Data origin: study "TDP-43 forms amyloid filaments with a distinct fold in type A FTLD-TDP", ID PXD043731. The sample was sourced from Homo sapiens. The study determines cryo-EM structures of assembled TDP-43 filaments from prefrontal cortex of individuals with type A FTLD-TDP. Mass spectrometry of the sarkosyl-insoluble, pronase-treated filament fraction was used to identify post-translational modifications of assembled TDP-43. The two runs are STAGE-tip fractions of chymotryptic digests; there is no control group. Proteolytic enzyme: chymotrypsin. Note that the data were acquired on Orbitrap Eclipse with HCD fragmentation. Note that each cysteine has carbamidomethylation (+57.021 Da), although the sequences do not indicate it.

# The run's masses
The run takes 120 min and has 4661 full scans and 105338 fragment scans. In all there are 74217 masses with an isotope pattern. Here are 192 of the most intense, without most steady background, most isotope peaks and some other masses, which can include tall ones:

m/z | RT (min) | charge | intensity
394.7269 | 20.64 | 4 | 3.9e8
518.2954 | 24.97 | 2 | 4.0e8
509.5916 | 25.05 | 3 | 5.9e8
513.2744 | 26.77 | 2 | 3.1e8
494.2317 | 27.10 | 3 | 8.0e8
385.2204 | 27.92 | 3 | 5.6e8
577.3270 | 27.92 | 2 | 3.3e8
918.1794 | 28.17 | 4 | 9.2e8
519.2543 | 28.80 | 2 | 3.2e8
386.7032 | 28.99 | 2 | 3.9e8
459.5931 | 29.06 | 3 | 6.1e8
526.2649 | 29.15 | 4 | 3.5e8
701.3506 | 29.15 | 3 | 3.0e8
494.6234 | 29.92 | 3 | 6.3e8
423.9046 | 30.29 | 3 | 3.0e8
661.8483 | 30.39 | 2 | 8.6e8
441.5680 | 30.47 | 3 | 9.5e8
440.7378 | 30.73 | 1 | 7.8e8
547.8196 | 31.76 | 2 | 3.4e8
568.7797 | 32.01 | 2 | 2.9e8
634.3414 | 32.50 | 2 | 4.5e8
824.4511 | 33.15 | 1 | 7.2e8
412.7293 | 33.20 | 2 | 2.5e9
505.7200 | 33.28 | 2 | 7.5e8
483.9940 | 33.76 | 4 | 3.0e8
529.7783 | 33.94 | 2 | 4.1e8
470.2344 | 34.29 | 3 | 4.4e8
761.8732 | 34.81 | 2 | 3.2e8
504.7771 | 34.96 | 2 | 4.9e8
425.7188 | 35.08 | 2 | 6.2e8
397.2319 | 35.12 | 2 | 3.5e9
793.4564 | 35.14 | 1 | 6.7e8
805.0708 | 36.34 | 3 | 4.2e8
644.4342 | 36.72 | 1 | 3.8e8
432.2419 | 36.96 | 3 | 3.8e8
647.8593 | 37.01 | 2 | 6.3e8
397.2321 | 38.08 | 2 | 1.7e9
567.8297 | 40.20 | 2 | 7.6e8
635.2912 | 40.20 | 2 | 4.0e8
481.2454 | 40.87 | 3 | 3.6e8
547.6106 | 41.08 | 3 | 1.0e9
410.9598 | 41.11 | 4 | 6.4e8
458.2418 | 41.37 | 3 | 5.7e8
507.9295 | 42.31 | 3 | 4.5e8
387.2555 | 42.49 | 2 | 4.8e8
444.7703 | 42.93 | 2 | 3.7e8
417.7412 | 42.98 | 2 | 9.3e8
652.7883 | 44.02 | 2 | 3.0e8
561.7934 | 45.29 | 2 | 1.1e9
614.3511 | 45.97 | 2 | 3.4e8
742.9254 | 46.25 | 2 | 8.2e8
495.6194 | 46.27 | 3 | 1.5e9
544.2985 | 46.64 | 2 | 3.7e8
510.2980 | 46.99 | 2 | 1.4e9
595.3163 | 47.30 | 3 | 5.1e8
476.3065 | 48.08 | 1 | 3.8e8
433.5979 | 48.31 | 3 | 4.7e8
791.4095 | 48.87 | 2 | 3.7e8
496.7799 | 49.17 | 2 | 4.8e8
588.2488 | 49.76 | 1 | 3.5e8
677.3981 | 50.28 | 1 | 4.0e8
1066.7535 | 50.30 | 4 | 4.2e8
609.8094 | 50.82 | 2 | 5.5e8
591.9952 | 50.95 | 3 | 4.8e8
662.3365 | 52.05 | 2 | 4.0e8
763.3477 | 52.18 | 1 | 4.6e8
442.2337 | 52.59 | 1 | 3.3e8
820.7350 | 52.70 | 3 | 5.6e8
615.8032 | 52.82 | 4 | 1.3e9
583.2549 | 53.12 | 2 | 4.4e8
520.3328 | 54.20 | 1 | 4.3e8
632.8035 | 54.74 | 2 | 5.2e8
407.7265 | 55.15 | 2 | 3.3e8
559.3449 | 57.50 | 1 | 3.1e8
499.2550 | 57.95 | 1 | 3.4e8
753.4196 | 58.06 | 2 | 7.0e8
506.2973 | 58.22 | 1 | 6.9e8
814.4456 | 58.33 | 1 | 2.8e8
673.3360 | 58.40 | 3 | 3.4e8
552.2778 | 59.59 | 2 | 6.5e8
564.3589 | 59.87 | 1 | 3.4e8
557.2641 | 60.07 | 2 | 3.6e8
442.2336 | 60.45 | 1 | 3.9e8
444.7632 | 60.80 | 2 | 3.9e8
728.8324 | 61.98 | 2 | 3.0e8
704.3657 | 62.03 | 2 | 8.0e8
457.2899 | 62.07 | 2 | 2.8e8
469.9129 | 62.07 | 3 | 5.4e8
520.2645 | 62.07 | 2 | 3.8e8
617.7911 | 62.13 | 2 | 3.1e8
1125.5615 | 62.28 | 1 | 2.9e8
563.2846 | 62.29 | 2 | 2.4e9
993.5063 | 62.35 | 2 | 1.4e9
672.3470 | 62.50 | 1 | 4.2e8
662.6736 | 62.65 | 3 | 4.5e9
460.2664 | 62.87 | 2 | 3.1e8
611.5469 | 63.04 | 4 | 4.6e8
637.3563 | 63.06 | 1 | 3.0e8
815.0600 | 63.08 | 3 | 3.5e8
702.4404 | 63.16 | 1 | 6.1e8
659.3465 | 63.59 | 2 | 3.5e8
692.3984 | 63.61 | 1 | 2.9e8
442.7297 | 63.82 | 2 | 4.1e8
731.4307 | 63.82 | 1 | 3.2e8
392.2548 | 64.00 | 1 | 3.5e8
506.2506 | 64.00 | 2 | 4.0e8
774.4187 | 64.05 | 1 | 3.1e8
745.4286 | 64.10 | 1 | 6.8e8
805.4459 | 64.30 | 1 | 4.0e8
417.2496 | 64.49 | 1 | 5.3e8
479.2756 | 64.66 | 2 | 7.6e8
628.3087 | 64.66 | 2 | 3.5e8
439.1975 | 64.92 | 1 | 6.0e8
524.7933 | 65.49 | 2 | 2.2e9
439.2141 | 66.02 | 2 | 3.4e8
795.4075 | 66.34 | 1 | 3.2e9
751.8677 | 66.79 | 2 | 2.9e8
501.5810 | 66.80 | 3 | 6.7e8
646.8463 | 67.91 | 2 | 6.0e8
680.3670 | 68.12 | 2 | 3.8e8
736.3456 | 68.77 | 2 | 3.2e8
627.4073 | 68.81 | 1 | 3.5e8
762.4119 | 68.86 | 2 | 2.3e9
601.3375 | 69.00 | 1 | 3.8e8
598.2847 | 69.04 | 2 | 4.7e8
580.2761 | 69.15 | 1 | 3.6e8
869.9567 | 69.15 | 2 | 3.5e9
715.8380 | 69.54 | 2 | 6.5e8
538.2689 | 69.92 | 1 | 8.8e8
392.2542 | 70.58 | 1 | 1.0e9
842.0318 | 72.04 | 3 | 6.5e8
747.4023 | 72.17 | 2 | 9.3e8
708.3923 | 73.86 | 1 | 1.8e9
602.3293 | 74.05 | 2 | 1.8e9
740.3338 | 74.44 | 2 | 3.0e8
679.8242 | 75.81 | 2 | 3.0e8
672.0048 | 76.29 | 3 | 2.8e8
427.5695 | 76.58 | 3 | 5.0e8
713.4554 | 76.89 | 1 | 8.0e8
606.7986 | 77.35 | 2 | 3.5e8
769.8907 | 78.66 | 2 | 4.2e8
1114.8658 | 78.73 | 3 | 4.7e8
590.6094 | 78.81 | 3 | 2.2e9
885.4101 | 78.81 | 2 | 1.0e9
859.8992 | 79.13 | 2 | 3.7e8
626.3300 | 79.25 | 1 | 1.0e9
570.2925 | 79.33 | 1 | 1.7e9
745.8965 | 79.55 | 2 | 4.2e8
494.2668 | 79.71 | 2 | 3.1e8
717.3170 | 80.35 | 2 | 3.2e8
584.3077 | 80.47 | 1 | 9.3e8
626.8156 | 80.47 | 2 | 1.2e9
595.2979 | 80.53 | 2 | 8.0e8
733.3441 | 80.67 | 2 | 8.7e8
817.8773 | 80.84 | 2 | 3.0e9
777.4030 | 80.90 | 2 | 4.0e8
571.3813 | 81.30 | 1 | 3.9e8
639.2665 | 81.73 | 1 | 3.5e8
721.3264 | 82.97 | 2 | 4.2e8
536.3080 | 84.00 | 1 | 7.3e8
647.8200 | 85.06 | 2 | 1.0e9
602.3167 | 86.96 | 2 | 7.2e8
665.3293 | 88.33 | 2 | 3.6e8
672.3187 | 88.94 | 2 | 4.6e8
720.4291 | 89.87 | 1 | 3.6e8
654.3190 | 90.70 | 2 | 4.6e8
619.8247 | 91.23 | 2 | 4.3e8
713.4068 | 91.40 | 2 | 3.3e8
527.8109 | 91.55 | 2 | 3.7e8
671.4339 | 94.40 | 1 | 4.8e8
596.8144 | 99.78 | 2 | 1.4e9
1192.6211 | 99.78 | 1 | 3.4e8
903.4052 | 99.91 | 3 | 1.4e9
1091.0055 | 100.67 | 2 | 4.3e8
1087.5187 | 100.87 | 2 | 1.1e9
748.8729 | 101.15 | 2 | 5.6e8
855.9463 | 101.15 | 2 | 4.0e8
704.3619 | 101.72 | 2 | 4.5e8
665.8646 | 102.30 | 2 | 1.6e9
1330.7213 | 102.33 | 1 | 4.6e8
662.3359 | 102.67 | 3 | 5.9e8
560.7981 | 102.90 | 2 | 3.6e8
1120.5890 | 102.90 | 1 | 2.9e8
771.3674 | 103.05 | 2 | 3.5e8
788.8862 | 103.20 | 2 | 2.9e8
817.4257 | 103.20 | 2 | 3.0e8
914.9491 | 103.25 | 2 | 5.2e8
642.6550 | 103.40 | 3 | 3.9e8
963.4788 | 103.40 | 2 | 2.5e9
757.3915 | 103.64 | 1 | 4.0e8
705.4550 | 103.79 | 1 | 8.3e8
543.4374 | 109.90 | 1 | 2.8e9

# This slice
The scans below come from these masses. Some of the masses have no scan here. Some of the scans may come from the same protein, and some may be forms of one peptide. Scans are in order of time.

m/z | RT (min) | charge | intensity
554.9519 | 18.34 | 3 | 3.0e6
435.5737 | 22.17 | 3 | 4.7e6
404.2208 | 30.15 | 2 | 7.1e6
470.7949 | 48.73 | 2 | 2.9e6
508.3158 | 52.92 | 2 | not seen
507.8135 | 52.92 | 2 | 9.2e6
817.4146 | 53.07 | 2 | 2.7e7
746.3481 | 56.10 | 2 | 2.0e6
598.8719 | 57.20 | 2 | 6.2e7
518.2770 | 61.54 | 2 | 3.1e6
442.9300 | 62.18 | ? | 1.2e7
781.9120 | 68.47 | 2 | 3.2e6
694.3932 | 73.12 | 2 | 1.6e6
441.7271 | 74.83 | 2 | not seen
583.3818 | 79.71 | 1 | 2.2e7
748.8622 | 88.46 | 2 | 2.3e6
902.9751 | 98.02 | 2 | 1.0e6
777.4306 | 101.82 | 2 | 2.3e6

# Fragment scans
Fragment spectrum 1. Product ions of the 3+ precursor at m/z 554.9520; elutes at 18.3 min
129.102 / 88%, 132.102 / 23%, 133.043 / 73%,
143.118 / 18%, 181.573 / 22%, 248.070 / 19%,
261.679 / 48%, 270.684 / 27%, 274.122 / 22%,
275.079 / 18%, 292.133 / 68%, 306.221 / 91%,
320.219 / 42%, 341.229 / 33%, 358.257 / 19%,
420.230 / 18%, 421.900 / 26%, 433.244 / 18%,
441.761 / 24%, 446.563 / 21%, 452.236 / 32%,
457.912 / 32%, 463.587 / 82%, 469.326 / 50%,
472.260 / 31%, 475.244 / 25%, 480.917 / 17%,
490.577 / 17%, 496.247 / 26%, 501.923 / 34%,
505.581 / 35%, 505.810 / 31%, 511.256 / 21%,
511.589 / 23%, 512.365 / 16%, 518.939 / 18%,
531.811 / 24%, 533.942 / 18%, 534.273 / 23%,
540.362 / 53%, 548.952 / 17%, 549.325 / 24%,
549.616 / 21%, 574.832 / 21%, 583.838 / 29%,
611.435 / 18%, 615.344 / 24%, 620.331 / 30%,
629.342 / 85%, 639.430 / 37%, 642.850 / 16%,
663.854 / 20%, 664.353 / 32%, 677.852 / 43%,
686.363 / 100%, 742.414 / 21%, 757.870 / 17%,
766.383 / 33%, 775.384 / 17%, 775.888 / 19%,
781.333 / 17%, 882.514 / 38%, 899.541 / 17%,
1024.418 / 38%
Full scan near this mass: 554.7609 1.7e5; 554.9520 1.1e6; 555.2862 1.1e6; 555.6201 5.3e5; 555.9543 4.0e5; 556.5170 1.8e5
Proposed peptide: RIAKAVNEKSCNCL [high]
Fragment ions: b12^2 686.363, b11^2 629.342, immonium C(cam) 133.043, y2 292.133, b5 540.362, b4 469.326, b5-H2O^2 261.679, b12-NH3^2 677.852, b6^2 320.219, b8 882.514, y8 1024.418, b6 639.430, b3 341.229, b13^2 766.383, b9^2 505.810, b11-H2O^2 620.331, b5^2 270.684, b10^2 549.325, b8^2 441.761, y1 132.102, y2-H2O 274.122, int SC 248.070, b8-NH3^2 433.244, a6 611.435, int CN 275.079, y6 781.333, p-H2O^3 548.952, b13-NH3^2 757.870, a5 512.365

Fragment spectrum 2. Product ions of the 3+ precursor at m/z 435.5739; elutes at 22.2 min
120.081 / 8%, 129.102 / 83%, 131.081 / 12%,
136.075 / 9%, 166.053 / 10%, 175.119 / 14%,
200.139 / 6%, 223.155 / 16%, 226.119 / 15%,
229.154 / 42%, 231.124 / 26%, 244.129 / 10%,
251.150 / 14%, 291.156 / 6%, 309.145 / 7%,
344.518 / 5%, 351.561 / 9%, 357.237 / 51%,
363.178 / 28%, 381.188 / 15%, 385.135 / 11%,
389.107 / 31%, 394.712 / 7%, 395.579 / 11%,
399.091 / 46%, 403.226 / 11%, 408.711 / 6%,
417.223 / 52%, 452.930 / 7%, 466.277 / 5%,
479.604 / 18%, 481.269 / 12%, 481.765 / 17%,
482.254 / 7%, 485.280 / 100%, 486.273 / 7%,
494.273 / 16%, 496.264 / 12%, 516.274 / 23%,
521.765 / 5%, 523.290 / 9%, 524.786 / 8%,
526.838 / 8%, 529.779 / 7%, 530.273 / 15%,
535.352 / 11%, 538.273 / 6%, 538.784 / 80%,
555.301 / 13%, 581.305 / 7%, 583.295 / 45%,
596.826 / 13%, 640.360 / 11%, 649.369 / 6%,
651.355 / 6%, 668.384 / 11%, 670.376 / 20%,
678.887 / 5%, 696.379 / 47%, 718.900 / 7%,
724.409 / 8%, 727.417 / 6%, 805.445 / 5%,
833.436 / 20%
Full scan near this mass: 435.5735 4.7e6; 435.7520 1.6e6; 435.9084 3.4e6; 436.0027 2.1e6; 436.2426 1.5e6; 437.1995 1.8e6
Proposed peptide: DKHISPRQNPL [high]
Fragment ions: b9^2 538.784, y2 229.154, b3-H2O 363.178, b8^2 481.765, b4 494.273, b2-H2O 226.119, b3 381.188, b9-NH3^2 530.273, int PRQN 496.264, b2 244.129, y6 724.409, b9-H2O^2 529.779, b5 581.305, b5^2 291.156, a4 466.277

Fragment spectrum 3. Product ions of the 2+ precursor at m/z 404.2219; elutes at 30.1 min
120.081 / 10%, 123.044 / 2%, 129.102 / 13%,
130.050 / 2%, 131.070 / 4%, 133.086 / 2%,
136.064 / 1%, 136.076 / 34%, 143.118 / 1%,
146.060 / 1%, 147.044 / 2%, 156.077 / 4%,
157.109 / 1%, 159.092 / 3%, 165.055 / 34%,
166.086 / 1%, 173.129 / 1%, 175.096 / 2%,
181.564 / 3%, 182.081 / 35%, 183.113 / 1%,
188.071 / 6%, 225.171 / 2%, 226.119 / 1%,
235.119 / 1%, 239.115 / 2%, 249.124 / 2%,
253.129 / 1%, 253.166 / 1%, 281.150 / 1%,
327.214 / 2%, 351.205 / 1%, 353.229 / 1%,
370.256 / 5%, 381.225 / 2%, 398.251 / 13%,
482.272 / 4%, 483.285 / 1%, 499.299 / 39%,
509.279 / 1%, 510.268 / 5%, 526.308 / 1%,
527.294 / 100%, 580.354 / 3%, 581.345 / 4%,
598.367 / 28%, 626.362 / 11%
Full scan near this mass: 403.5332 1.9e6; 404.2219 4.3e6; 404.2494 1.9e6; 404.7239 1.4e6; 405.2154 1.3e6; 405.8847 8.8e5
Proposed peptide: RIGAEVY [fairly high]; alternatively RLGAEVY [very low]
These differ only by I and L, which have the same mass.
Fragment ions for the leading candidate: b5 527.294, a5 499.299, y1 182.081, immonium Y 136.076, a6 598.367, b4 398.251, b6 626.362, a4 370.256, b5-NH3 510.268, b3 327.214, b4-NH3 381.225, b5-H2O 509.279, y2 281.150, b2-NH3 253.166

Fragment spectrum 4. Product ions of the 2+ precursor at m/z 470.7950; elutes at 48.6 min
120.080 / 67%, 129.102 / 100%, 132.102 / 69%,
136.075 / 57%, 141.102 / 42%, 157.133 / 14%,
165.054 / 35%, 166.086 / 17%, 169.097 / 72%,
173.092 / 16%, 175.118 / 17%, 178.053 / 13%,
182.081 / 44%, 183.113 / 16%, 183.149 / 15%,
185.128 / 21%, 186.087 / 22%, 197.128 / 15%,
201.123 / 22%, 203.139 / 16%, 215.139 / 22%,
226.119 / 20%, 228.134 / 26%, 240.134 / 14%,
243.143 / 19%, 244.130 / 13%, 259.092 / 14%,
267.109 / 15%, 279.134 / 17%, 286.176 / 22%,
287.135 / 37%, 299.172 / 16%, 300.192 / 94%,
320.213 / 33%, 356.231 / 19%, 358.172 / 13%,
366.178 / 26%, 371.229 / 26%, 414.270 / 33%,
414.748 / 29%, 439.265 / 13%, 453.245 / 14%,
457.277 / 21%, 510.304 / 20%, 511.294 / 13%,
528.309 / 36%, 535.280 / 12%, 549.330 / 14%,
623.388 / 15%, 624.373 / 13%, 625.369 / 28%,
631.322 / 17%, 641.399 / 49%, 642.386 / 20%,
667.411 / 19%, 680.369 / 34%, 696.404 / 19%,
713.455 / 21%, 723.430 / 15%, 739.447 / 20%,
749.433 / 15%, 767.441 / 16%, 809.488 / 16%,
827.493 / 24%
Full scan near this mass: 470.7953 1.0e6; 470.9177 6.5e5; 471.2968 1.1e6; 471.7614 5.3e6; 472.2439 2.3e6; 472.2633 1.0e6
Proposed peptide: INKTIAPAL [high]
Fragment ions: y3 300.192, y1 132.102, b6 641.399, int KTIA 414.270, b2 228.134, y4 371.229, y8 827.493, int TIA 286.176, b4 457.277, y2-H2O 185.128, y7 713.455, b3 356.231, y2 203.139, b8 809.488, b6-H2O 623.388, int APA 240.134, b4-H2O 439.265, b6-NH3 624.373

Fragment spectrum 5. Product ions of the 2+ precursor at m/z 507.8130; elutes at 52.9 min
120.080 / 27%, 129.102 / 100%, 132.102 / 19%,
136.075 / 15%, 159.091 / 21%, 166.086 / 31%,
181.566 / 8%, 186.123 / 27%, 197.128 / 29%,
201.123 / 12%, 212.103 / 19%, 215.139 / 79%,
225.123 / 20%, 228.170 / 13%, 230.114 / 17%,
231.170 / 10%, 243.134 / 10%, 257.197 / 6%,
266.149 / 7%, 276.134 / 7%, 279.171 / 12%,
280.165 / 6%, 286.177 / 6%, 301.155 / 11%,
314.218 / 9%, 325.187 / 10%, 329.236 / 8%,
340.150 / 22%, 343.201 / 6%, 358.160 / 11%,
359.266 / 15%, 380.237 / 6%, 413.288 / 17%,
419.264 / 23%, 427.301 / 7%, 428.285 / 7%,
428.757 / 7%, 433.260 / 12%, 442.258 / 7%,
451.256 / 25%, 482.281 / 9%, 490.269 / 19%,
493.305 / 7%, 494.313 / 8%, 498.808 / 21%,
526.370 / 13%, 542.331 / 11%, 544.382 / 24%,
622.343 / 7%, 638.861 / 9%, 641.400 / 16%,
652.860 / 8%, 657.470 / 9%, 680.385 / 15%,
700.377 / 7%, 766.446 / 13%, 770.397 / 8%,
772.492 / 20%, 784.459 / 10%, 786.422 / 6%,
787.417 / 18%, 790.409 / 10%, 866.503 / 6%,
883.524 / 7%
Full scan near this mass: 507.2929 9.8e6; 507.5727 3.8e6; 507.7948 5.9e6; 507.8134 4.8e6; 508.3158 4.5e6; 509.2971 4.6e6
Proposed peptide: ELDLGKKVL [high]
Fragment ions: a2 215.139, y5 544.382, b3-H2O 340.150, p-H2O^2 498.808, y7 772.492, b2-H2O 225.123, y1 132.102, int GKKV 413.288, y3 359.266, b7-H2O 766.446, b8-H2O^2 433.260, b3 358.160, b7 784.459, b2 243.134, y2 231.170, y6 657.470, int GKK 314.218, y6^2 329.236, b8 883.524, int LGKK 427.301, b8-NH3 866.503

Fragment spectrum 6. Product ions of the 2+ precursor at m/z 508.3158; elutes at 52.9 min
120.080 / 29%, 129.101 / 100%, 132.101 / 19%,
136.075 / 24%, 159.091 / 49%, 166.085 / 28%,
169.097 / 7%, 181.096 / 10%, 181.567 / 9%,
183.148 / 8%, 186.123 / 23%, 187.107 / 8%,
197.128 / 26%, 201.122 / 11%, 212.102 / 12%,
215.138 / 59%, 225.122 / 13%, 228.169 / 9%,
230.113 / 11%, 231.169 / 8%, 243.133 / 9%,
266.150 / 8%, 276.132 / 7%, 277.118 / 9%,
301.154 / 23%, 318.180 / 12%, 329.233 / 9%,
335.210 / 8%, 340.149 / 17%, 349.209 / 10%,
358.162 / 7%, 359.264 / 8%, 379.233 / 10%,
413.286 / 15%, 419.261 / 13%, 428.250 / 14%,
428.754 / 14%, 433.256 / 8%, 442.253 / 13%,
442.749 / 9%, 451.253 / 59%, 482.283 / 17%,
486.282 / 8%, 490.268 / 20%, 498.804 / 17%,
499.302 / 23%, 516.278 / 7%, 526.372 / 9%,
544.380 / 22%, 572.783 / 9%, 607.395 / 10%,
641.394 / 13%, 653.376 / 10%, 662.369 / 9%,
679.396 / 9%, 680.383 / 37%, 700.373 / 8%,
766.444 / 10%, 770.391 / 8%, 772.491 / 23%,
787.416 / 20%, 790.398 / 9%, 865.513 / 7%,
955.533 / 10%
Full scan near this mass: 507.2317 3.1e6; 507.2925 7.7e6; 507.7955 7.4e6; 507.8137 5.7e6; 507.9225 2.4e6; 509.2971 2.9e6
Proposed peptide: ELDLGKKVL selected as M+1 [high]
Fragment ions: a2 215.138, p-NH3^2 499.302, y7 772.491, y5 544.380, y1 132.101, p-H2O^2 498.804, b3-H2O 340.149, int GKKV 413.286, b2-H2O 225.122, b7-H2O 766.444, y6^2 329.233, b2 243.133, y3 359.264, y2 231.169, b8-H2O^2 433.256, b3 358.162, b8-H2O 865.513

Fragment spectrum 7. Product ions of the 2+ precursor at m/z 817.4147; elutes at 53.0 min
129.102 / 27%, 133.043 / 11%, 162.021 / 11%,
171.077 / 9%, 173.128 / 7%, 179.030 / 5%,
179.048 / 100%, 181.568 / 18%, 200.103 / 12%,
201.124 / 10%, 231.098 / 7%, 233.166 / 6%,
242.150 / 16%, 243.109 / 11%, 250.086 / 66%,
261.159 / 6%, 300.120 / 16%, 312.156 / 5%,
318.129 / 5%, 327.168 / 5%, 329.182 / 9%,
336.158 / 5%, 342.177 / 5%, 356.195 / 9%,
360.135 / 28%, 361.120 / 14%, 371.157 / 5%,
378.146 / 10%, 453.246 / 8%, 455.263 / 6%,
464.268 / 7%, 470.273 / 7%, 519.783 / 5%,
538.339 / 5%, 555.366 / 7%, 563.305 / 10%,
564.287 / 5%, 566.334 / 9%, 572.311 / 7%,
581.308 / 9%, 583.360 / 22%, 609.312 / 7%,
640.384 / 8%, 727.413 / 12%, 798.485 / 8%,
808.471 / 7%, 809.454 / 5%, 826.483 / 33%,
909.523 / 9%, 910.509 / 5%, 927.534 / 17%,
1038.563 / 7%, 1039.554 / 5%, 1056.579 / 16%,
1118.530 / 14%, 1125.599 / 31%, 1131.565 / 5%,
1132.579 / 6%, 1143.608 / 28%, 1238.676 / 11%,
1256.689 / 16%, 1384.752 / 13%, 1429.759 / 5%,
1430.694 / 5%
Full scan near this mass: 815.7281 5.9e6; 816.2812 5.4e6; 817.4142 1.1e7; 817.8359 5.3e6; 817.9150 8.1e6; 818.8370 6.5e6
Proposed peptide: KVNQIGSVTESLQAC [fairly high]; alternatively KVNQIGSVTESIQAC [very low]
These differ only by I and L, which have the same mass.
Fragment ions for the leading candidate: y1 179.048, y2 250.086, b8 826.483, b11-H2O 1125.599, y3-H2O 360.135, b11 1143.608, b5 583.360, b9 927.534, b12 1256.689, int QI 242.150, b10 1056.579, y3-NH3 361.120, b13 1384.752, int QA 200.103, b7 727.413, b12-H2O 1238.676, immonium C(cam) 133.043, int NQ 243.109, int VT 201.124, b11-H2O^2 563.305, y3 378.146, b9-H2O 909.523, int NQI 356.195, int SLQ 329.182, b5-NH3 566.334, b6 640.384, a8 798.485, b4-NH3 453.246, int VT-CO 173.128, a5 555.366, b4 470.273, b11^2 572.311, int TE 231.098, b10-H2O 1038.563, b8-H2O 808.471, b9^2 464.268, b9-H2O^2 455.263, b9-NH3 910.509, b8-NH3 809.454, b10-H2O^2 519.783, int VNQ 342.177, b10-NH3 1039.554

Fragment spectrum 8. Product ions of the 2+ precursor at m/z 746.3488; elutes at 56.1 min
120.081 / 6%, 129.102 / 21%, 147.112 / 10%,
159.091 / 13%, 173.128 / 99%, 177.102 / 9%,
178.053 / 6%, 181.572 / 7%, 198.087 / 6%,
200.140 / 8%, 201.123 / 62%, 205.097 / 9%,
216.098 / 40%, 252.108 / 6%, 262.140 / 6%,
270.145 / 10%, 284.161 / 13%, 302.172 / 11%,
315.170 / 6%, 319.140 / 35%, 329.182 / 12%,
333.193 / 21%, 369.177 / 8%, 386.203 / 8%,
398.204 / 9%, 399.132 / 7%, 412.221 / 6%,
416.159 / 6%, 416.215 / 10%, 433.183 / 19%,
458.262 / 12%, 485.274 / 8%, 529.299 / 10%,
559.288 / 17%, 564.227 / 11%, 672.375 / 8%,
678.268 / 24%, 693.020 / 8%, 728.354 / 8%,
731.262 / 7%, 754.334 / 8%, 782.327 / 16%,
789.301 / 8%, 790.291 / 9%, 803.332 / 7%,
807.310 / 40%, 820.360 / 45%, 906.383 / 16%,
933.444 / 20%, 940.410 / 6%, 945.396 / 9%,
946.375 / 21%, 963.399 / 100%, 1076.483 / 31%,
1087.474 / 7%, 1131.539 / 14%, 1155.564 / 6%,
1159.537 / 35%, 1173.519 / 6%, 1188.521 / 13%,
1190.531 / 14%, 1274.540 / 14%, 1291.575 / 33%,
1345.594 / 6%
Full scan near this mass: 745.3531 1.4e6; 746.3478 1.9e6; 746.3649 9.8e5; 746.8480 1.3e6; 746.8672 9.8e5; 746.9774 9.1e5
Proposed peptide: TVTNLGVENMNHY [high]
Fragment ions: y8 963.399, a2 173.128, b2 201.123, y6 807.310, int TN 216.098, y2 319.140, y11 1291.575, y9 1076.483, y5 678.268, y8-NH3 946.375, y3 433.183, y7 906.383, y10 1190.531, y11-NH3 1274.540, b3-H2O 284.161, int TNL 329.182, b3 302.172, y4 564.227, b4 416.215, b5 529.299, y8-H2O 945.396, b4-H2O 398.204, y6-NH3 790.291, y6-H2O 789.301, int TNLG 386.203, y3-NH3 416.159, int TN-H2O 198.087, int NH 252.108

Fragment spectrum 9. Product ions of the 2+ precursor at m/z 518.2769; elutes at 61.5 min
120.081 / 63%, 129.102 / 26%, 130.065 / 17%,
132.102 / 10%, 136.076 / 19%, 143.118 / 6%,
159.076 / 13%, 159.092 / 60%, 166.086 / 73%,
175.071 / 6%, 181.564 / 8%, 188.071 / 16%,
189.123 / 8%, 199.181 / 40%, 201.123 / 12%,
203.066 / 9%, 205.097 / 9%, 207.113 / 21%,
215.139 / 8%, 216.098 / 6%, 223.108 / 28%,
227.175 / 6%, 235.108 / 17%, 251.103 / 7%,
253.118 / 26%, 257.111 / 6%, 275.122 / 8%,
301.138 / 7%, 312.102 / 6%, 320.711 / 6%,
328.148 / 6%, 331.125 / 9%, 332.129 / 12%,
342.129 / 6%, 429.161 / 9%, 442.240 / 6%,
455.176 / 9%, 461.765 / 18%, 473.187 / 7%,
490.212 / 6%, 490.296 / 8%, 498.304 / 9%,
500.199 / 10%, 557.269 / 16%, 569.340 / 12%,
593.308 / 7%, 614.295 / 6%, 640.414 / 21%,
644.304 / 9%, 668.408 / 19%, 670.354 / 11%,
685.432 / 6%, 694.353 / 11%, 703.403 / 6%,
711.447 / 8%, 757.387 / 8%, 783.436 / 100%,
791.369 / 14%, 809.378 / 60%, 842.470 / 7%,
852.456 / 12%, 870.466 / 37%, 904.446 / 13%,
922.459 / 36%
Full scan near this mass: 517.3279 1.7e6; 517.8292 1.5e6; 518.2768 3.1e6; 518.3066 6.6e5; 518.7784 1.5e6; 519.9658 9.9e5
Proposed peptide: LLDRAVDSF [high]
Fragment ions: b7 783.436, y1 166.086, immonium F 120.081, y7 809.378, a2 199.181, b8 870.466, y8 922.459, y2 253.118, a6 640.414, b6 668.408, y2-H2O 235.108, y7-H2O 791.369, y8-H2O 904.446, b5 569.340, b8-H2O 852.456, y6 694.353, b4 498.304, int DS 203.066, a8 842.470, b2 227.175, int DRAV 442.240, int DS-CO 175.071

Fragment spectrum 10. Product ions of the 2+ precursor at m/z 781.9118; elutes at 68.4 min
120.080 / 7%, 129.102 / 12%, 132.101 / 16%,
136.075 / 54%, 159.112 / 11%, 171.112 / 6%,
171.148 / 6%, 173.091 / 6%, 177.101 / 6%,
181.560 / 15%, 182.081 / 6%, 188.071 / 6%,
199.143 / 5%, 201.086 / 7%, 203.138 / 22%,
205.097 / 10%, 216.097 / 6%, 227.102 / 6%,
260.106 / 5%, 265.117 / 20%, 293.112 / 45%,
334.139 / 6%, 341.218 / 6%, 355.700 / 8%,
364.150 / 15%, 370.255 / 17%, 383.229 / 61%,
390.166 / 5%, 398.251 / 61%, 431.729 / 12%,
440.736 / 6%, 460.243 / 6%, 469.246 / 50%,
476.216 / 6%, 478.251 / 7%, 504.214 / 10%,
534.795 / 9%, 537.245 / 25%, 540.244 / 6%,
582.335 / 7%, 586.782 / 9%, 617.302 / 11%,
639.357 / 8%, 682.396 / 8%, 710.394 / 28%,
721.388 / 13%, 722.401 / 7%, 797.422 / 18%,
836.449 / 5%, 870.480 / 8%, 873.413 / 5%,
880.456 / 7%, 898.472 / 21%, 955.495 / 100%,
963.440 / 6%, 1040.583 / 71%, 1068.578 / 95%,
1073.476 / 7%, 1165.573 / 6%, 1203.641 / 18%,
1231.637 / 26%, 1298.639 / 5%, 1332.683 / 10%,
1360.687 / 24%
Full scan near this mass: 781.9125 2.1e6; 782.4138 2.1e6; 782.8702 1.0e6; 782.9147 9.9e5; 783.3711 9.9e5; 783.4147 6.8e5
Proposed peptide: RAAVPSGASTGIYEAL [high]
Fragment ions: b11 955.495, b12 1068.578, a12 1040.583, b4 398.251, immonium Y 136.075, b11-H2O^2 469.246, int YE 293.112, b8 710.394, b13 1231.637, b14 1360.687, y2 203.138, b10 898.472, int YE-CO 265.117, a13 1203.641, b9 797.422, a4 370.255, y1 132.101, int YEA 364.150, a14 1332.683, b12^2 534.795, b8^2 355.700, b7 639.357, a8 682.396, a10 870.480, b11^2 478.251, int EA 201.086, b10-H2O 880.456, b6 582.335, y12 1165.573, int AV 171.112, b10-H2O^2 440.736, int SGA 216.097, int EA-CO 173.091

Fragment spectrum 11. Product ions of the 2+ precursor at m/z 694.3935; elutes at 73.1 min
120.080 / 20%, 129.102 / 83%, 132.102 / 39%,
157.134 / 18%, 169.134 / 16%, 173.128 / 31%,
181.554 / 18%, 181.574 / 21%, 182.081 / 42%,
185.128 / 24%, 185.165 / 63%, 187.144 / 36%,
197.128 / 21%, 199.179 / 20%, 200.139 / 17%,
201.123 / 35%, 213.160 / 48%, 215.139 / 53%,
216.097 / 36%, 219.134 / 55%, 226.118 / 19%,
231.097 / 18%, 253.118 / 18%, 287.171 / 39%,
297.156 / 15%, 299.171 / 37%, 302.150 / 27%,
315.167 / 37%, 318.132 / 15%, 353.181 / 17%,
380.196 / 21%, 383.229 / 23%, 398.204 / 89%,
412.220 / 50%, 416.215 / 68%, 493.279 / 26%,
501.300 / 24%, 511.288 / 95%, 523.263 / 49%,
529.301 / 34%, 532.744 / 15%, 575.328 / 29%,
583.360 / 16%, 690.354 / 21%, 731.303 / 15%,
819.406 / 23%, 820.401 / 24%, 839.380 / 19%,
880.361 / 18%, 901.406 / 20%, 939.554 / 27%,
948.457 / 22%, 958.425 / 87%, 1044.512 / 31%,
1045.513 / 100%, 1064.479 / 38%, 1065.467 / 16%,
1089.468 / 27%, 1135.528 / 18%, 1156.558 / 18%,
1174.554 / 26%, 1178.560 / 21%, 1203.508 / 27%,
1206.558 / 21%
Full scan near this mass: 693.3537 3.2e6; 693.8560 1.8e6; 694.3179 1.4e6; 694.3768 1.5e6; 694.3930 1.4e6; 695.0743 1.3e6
Proposed peptide: LKVNQIGSVTESL [low]; alternatively LKVNQIGSVTESI [very low]
These differ only by I and L, which have the same mass.
Fragment ions for the leading candidate: y2 219.134, y1 132.102, y2-H2O 201.123, b9 939.554, b5 583.360

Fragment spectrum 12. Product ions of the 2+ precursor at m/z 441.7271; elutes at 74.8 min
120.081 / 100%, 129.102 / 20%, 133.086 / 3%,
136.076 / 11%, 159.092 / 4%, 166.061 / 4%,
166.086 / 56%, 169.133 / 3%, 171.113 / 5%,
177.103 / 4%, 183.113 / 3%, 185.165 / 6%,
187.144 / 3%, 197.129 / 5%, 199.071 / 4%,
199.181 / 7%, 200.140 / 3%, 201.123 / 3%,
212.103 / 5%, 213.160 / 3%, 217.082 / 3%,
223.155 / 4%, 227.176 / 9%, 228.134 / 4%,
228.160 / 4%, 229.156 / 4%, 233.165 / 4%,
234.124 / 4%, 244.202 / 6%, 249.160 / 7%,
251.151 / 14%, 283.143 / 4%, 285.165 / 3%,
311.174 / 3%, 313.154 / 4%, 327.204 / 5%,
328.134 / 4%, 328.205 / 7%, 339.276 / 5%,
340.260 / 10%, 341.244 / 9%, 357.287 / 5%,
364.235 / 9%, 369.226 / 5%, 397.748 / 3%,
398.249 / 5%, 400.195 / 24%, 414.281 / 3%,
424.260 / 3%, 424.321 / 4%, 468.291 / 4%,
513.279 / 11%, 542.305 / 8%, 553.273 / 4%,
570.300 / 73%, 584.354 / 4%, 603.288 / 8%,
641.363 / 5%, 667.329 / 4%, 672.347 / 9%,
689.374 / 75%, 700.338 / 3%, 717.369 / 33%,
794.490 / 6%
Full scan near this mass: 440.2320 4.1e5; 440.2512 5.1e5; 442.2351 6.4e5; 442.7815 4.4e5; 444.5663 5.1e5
Proposed peptide: RQDLGFF [fairly high]
Fragment ions: immonium F 120.081, a6 689.374, b5 570.300, y1 166.086, b6 717.369, b3 400.195, b4 513.279, a5 542.305, int LG 171.113, b5-NH3 553.273, y2 313.154, b2 285.165, b6-NH3 700.338

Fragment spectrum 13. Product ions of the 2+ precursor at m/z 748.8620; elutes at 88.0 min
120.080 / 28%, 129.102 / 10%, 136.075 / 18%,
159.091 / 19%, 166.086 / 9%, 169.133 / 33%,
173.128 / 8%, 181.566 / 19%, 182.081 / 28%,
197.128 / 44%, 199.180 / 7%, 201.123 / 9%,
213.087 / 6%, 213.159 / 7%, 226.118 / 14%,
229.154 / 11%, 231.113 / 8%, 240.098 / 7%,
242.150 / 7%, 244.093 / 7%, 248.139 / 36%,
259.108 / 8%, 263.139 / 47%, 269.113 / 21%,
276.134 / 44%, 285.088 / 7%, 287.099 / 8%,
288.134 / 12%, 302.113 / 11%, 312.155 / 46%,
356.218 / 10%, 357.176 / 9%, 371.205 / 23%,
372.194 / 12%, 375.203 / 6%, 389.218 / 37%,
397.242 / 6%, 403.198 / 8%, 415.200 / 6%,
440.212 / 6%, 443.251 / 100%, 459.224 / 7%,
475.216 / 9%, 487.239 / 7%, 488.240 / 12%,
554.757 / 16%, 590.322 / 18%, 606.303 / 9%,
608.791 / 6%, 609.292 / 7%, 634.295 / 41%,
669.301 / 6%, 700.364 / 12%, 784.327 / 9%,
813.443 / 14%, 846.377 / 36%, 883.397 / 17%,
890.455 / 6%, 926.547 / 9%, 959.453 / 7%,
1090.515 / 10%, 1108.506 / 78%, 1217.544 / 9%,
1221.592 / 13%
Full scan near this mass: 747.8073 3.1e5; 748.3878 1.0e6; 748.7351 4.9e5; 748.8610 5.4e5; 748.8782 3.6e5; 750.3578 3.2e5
Proposed peptide: QFLPQVN[Deamidated]GHPDPF [high]
Fragment ions: y10 1108.506, y2 263.139, b2 276.134, int PQVN[Deamidated]GH 634.295, b3 389.218, a2 248.139, immonium F 120.080, b3-H2O 371.205, y8 883.397, y10^2 554.757, y11 1221.592, b3-NH3 372.194, y1 166.086, y4 475.216, y7 784.327, b2-NH3 259.108, b11-H2O^2 M+1 609.292, y6 669.301, b11-H2O^2 608.791, int PQVN[Deamidated] 440.212

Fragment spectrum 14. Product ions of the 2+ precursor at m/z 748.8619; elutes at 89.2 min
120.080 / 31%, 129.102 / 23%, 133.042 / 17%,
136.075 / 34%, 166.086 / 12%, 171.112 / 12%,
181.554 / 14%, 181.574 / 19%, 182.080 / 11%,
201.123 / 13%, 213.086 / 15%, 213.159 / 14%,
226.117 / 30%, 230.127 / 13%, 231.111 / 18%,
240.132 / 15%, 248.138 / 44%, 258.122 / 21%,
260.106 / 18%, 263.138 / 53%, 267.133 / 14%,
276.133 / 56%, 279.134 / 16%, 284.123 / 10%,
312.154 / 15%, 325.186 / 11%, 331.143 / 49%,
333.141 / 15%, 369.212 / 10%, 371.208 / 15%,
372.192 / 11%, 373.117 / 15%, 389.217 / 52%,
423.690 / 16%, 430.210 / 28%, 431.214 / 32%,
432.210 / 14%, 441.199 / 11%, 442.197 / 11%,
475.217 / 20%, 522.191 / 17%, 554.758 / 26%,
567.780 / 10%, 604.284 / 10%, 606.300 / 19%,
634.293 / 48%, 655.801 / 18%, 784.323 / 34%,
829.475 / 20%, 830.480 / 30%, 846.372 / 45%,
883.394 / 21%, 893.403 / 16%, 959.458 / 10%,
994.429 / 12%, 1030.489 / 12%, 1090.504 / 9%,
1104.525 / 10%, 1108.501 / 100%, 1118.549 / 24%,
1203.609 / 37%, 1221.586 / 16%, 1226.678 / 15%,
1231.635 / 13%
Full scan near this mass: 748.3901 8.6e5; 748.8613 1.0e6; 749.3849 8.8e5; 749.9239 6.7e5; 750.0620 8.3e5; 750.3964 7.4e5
Same precursor as scan 13. Recurring here: that scan's y1, y2, y4, y7, y8, y10, y10^2 and y11.
Proposed peptide: QFLPQVN[Deamidated]GHPDPF [fairly high]
Fragment ions: y10 1108.501, b2 276.133, y2 263.138, b3 389.217, int PQVN[Deamidated]GH 634.293, a2 248.138, y7 784.323, immonium F 120.080, y10^2 554.758, b2-H2O 258.122, y8 883.394, y4 475.217, y11 1221.586, b3-H2O 371.208, y9-NH3 994.429, y1 166.086, int PQV 325.186, y8^2 442.197, b3-NH3 372.192

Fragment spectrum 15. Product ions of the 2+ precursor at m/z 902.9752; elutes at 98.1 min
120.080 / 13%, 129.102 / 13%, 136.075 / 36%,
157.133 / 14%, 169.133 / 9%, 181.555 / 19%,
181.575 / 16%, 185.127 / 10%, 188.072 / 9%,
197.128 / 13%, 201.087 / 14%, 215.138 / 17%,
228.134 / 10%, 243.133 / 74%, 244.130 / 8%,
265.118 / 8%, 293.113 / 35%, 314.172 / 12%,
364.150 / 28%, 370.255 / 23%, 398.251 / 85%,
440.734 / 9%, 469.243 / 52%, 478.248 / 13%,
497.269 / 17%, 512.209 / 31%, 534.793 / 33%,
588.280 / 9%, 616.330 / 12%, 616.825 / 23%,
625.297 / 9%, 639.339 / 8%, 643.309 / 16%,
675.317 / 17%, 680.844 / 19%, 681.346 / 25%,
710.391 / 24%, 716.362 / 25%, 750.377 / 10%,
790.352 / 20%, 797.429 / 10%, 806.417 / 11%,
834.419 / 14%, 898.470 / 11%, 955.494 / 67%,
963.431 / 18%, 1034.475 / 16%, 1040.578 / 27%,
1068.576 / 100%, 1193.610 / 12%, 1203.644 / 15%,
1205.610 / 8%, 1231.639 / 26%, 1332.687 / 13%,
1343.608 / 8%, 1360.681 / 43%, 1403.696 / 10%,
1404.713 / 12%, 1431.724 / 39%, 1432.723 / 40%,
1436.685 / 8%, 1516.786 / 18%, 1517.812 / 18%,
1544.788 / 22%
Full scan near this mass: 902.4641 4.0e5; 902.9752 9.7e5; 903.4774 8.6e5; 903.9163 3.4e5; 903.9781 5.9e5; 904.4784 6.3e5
Compared with scan 10, the neutral mass is about 242.13 Da heavier. Shared peaks include that scan's b9, b10, b11, b11^2, b12, b12^2, b13 and b14.
Proposed peptide: RAAVPSGASTGIYEALEL [high]
Fragment ions: b12 1068.576, b4 398.251, y2-H2O 243.133, b11 955.494, b11-H2O^2 469.243, b14 1360.681, b15 M+1 1432.723, b15 1431.724, immonium Y 136.075, int YE 293.113, b12^2 534.793, int YEA 364.150, a12 1040.578, b13 1231.639, b15^2 716.362, b14^2 M+1 681.346, b8 710.391, a4 370.255, b16 1544.788, b14^2 680.844, a13 1203.644, int AL-CO 157.133, int EA 201.087, a14 1332.687, b11^2 478.248, int VP 197.128, int EAL 314.172, b10 898.470, int AL 185.127, b9 797.429, int VP-CO 169.133, b10-H2O^2 440.734, int YE-CO 265.118, y12-H2O 1205.610

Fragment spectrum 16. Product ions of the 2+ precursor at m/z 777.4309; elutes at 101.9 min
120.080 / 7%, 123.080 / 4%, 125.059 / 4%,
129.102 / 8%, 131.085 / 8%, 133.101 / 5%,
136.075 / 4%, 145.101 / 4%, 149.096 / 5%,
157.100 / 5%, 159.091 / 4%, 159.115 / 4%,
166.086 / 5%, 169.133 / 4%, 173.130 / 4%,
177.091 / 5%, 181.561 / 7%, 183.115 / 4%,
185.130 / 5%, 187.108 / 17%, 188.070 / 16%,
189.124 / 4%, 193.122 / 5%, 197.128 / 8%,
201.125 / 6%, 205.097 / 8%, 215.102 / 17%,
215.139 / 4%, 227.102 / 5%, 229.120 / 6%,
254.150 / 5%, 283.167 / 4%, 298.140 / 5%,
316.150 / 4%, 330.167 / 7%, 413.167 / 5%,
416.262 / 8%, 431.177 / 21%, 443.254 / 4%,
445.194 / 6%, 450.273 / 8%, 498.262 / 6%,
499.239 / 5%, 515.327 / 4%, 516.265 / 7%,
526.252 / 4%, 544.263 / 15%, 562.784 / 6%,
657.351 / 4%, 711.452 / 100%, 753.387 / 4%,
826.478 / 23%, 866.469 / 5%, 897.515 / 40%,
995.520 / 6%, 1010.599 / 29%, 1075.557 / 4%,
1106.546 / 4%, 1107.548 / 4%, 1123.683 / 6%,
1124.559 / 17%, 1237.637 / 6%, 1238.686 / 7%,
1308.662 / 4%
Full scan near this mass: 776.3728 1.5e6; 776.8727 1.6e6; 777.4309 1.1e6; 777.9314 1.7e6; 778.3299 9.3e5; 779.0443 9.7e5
Proposed peptide: DVTDLLADPVVRIQ [high]
Fragment ions: y6 711.452, y8 897.515, y9 1010.599, y7 826.478, b4 431.177, a2 187.108, b2 215.102, b5 544.263, int PV 197.128, y3 416.262, int TDL 330.167, a5 516.265, int VT 201.125, y10 1123.683, int DL 229.120, b4-H2O 413.167, int LA 185.130, b3-H2O 298.140, b3 316.150, int VT-CO 173.130, int PV-CO 169.133, b5-H2O 526.252, y4 515.327, b6 657.351

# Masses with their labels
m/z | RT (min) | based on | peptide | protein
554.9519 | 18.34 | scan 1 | RIAKAVNEKSCNCL | ENO1
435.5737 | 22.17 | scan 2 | DKHISPRQNPL | SCD5
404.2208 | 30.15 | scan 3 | RIGAEVY | ENO1 (or a close relative)
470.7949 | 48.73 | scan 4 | INKTIAPAL | ENO1
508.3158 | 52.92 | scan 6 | ELDLGKKVL selected as M+1 | PTPN9
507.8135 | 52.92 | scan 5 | ELDLGKKVL | PTPN9
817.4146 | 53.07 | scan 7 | KVNQIGSVTESLQAC | ENO1 (or a close relative)
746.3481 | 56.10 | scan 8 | TVTNLGVENMNHY | PTPN9
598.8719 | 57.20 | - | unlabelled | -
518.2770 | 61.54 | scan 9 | LLDRAVDSF | PTPN9
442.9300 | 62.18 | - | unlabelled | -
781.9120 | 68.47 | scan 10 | RAAVPSGASTGIYEAL | ENO1 (or a close relative)
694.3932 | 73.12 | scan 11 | LKVNQIGSVTESL (I or L uncertain) | ENO1 (or a close relative)
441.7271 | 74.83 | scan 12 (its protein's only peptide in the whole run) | RQDLGFF | TAP2 (rests on one peptide)
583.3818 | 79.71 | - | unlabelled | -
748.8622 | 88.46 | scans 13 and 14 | QFLPQVN[Deamidated]GHPDPF | PTPN9
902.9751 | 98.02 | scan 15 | RAAVPSGASTGIYEALEL | ENO1 (or a close relative)
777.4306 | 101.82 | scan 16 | DVTDLLADPVVRIQ | SCD5

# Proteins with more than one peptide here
- Scans 1, 3, 4, 7, 10, 11 and 15: 7 peptides of Alpha-enolase (ENO1, P06733). These scans cover residues 32-49, 69-77, 183-189, 327-340 and 342-357 of its 434 residues. 5 of the peptides could also come from a close relative.
- Scans 2 and 16: 2 peptides of Stearoyl-CoA desaturase 5 (SCD5, Q86SK9). These scans cover residues 175-188 and 251-261 of its 330 residues.
- Scans 5, 6, 8, 9, 13 and 14: 4 peptides of Tyrosine-protein phosphatase non-receptor type 9 (PTPN9, P43378). These scans cover residues 134-142, 164-172, 249-261 and 430-442 of its 593 residues.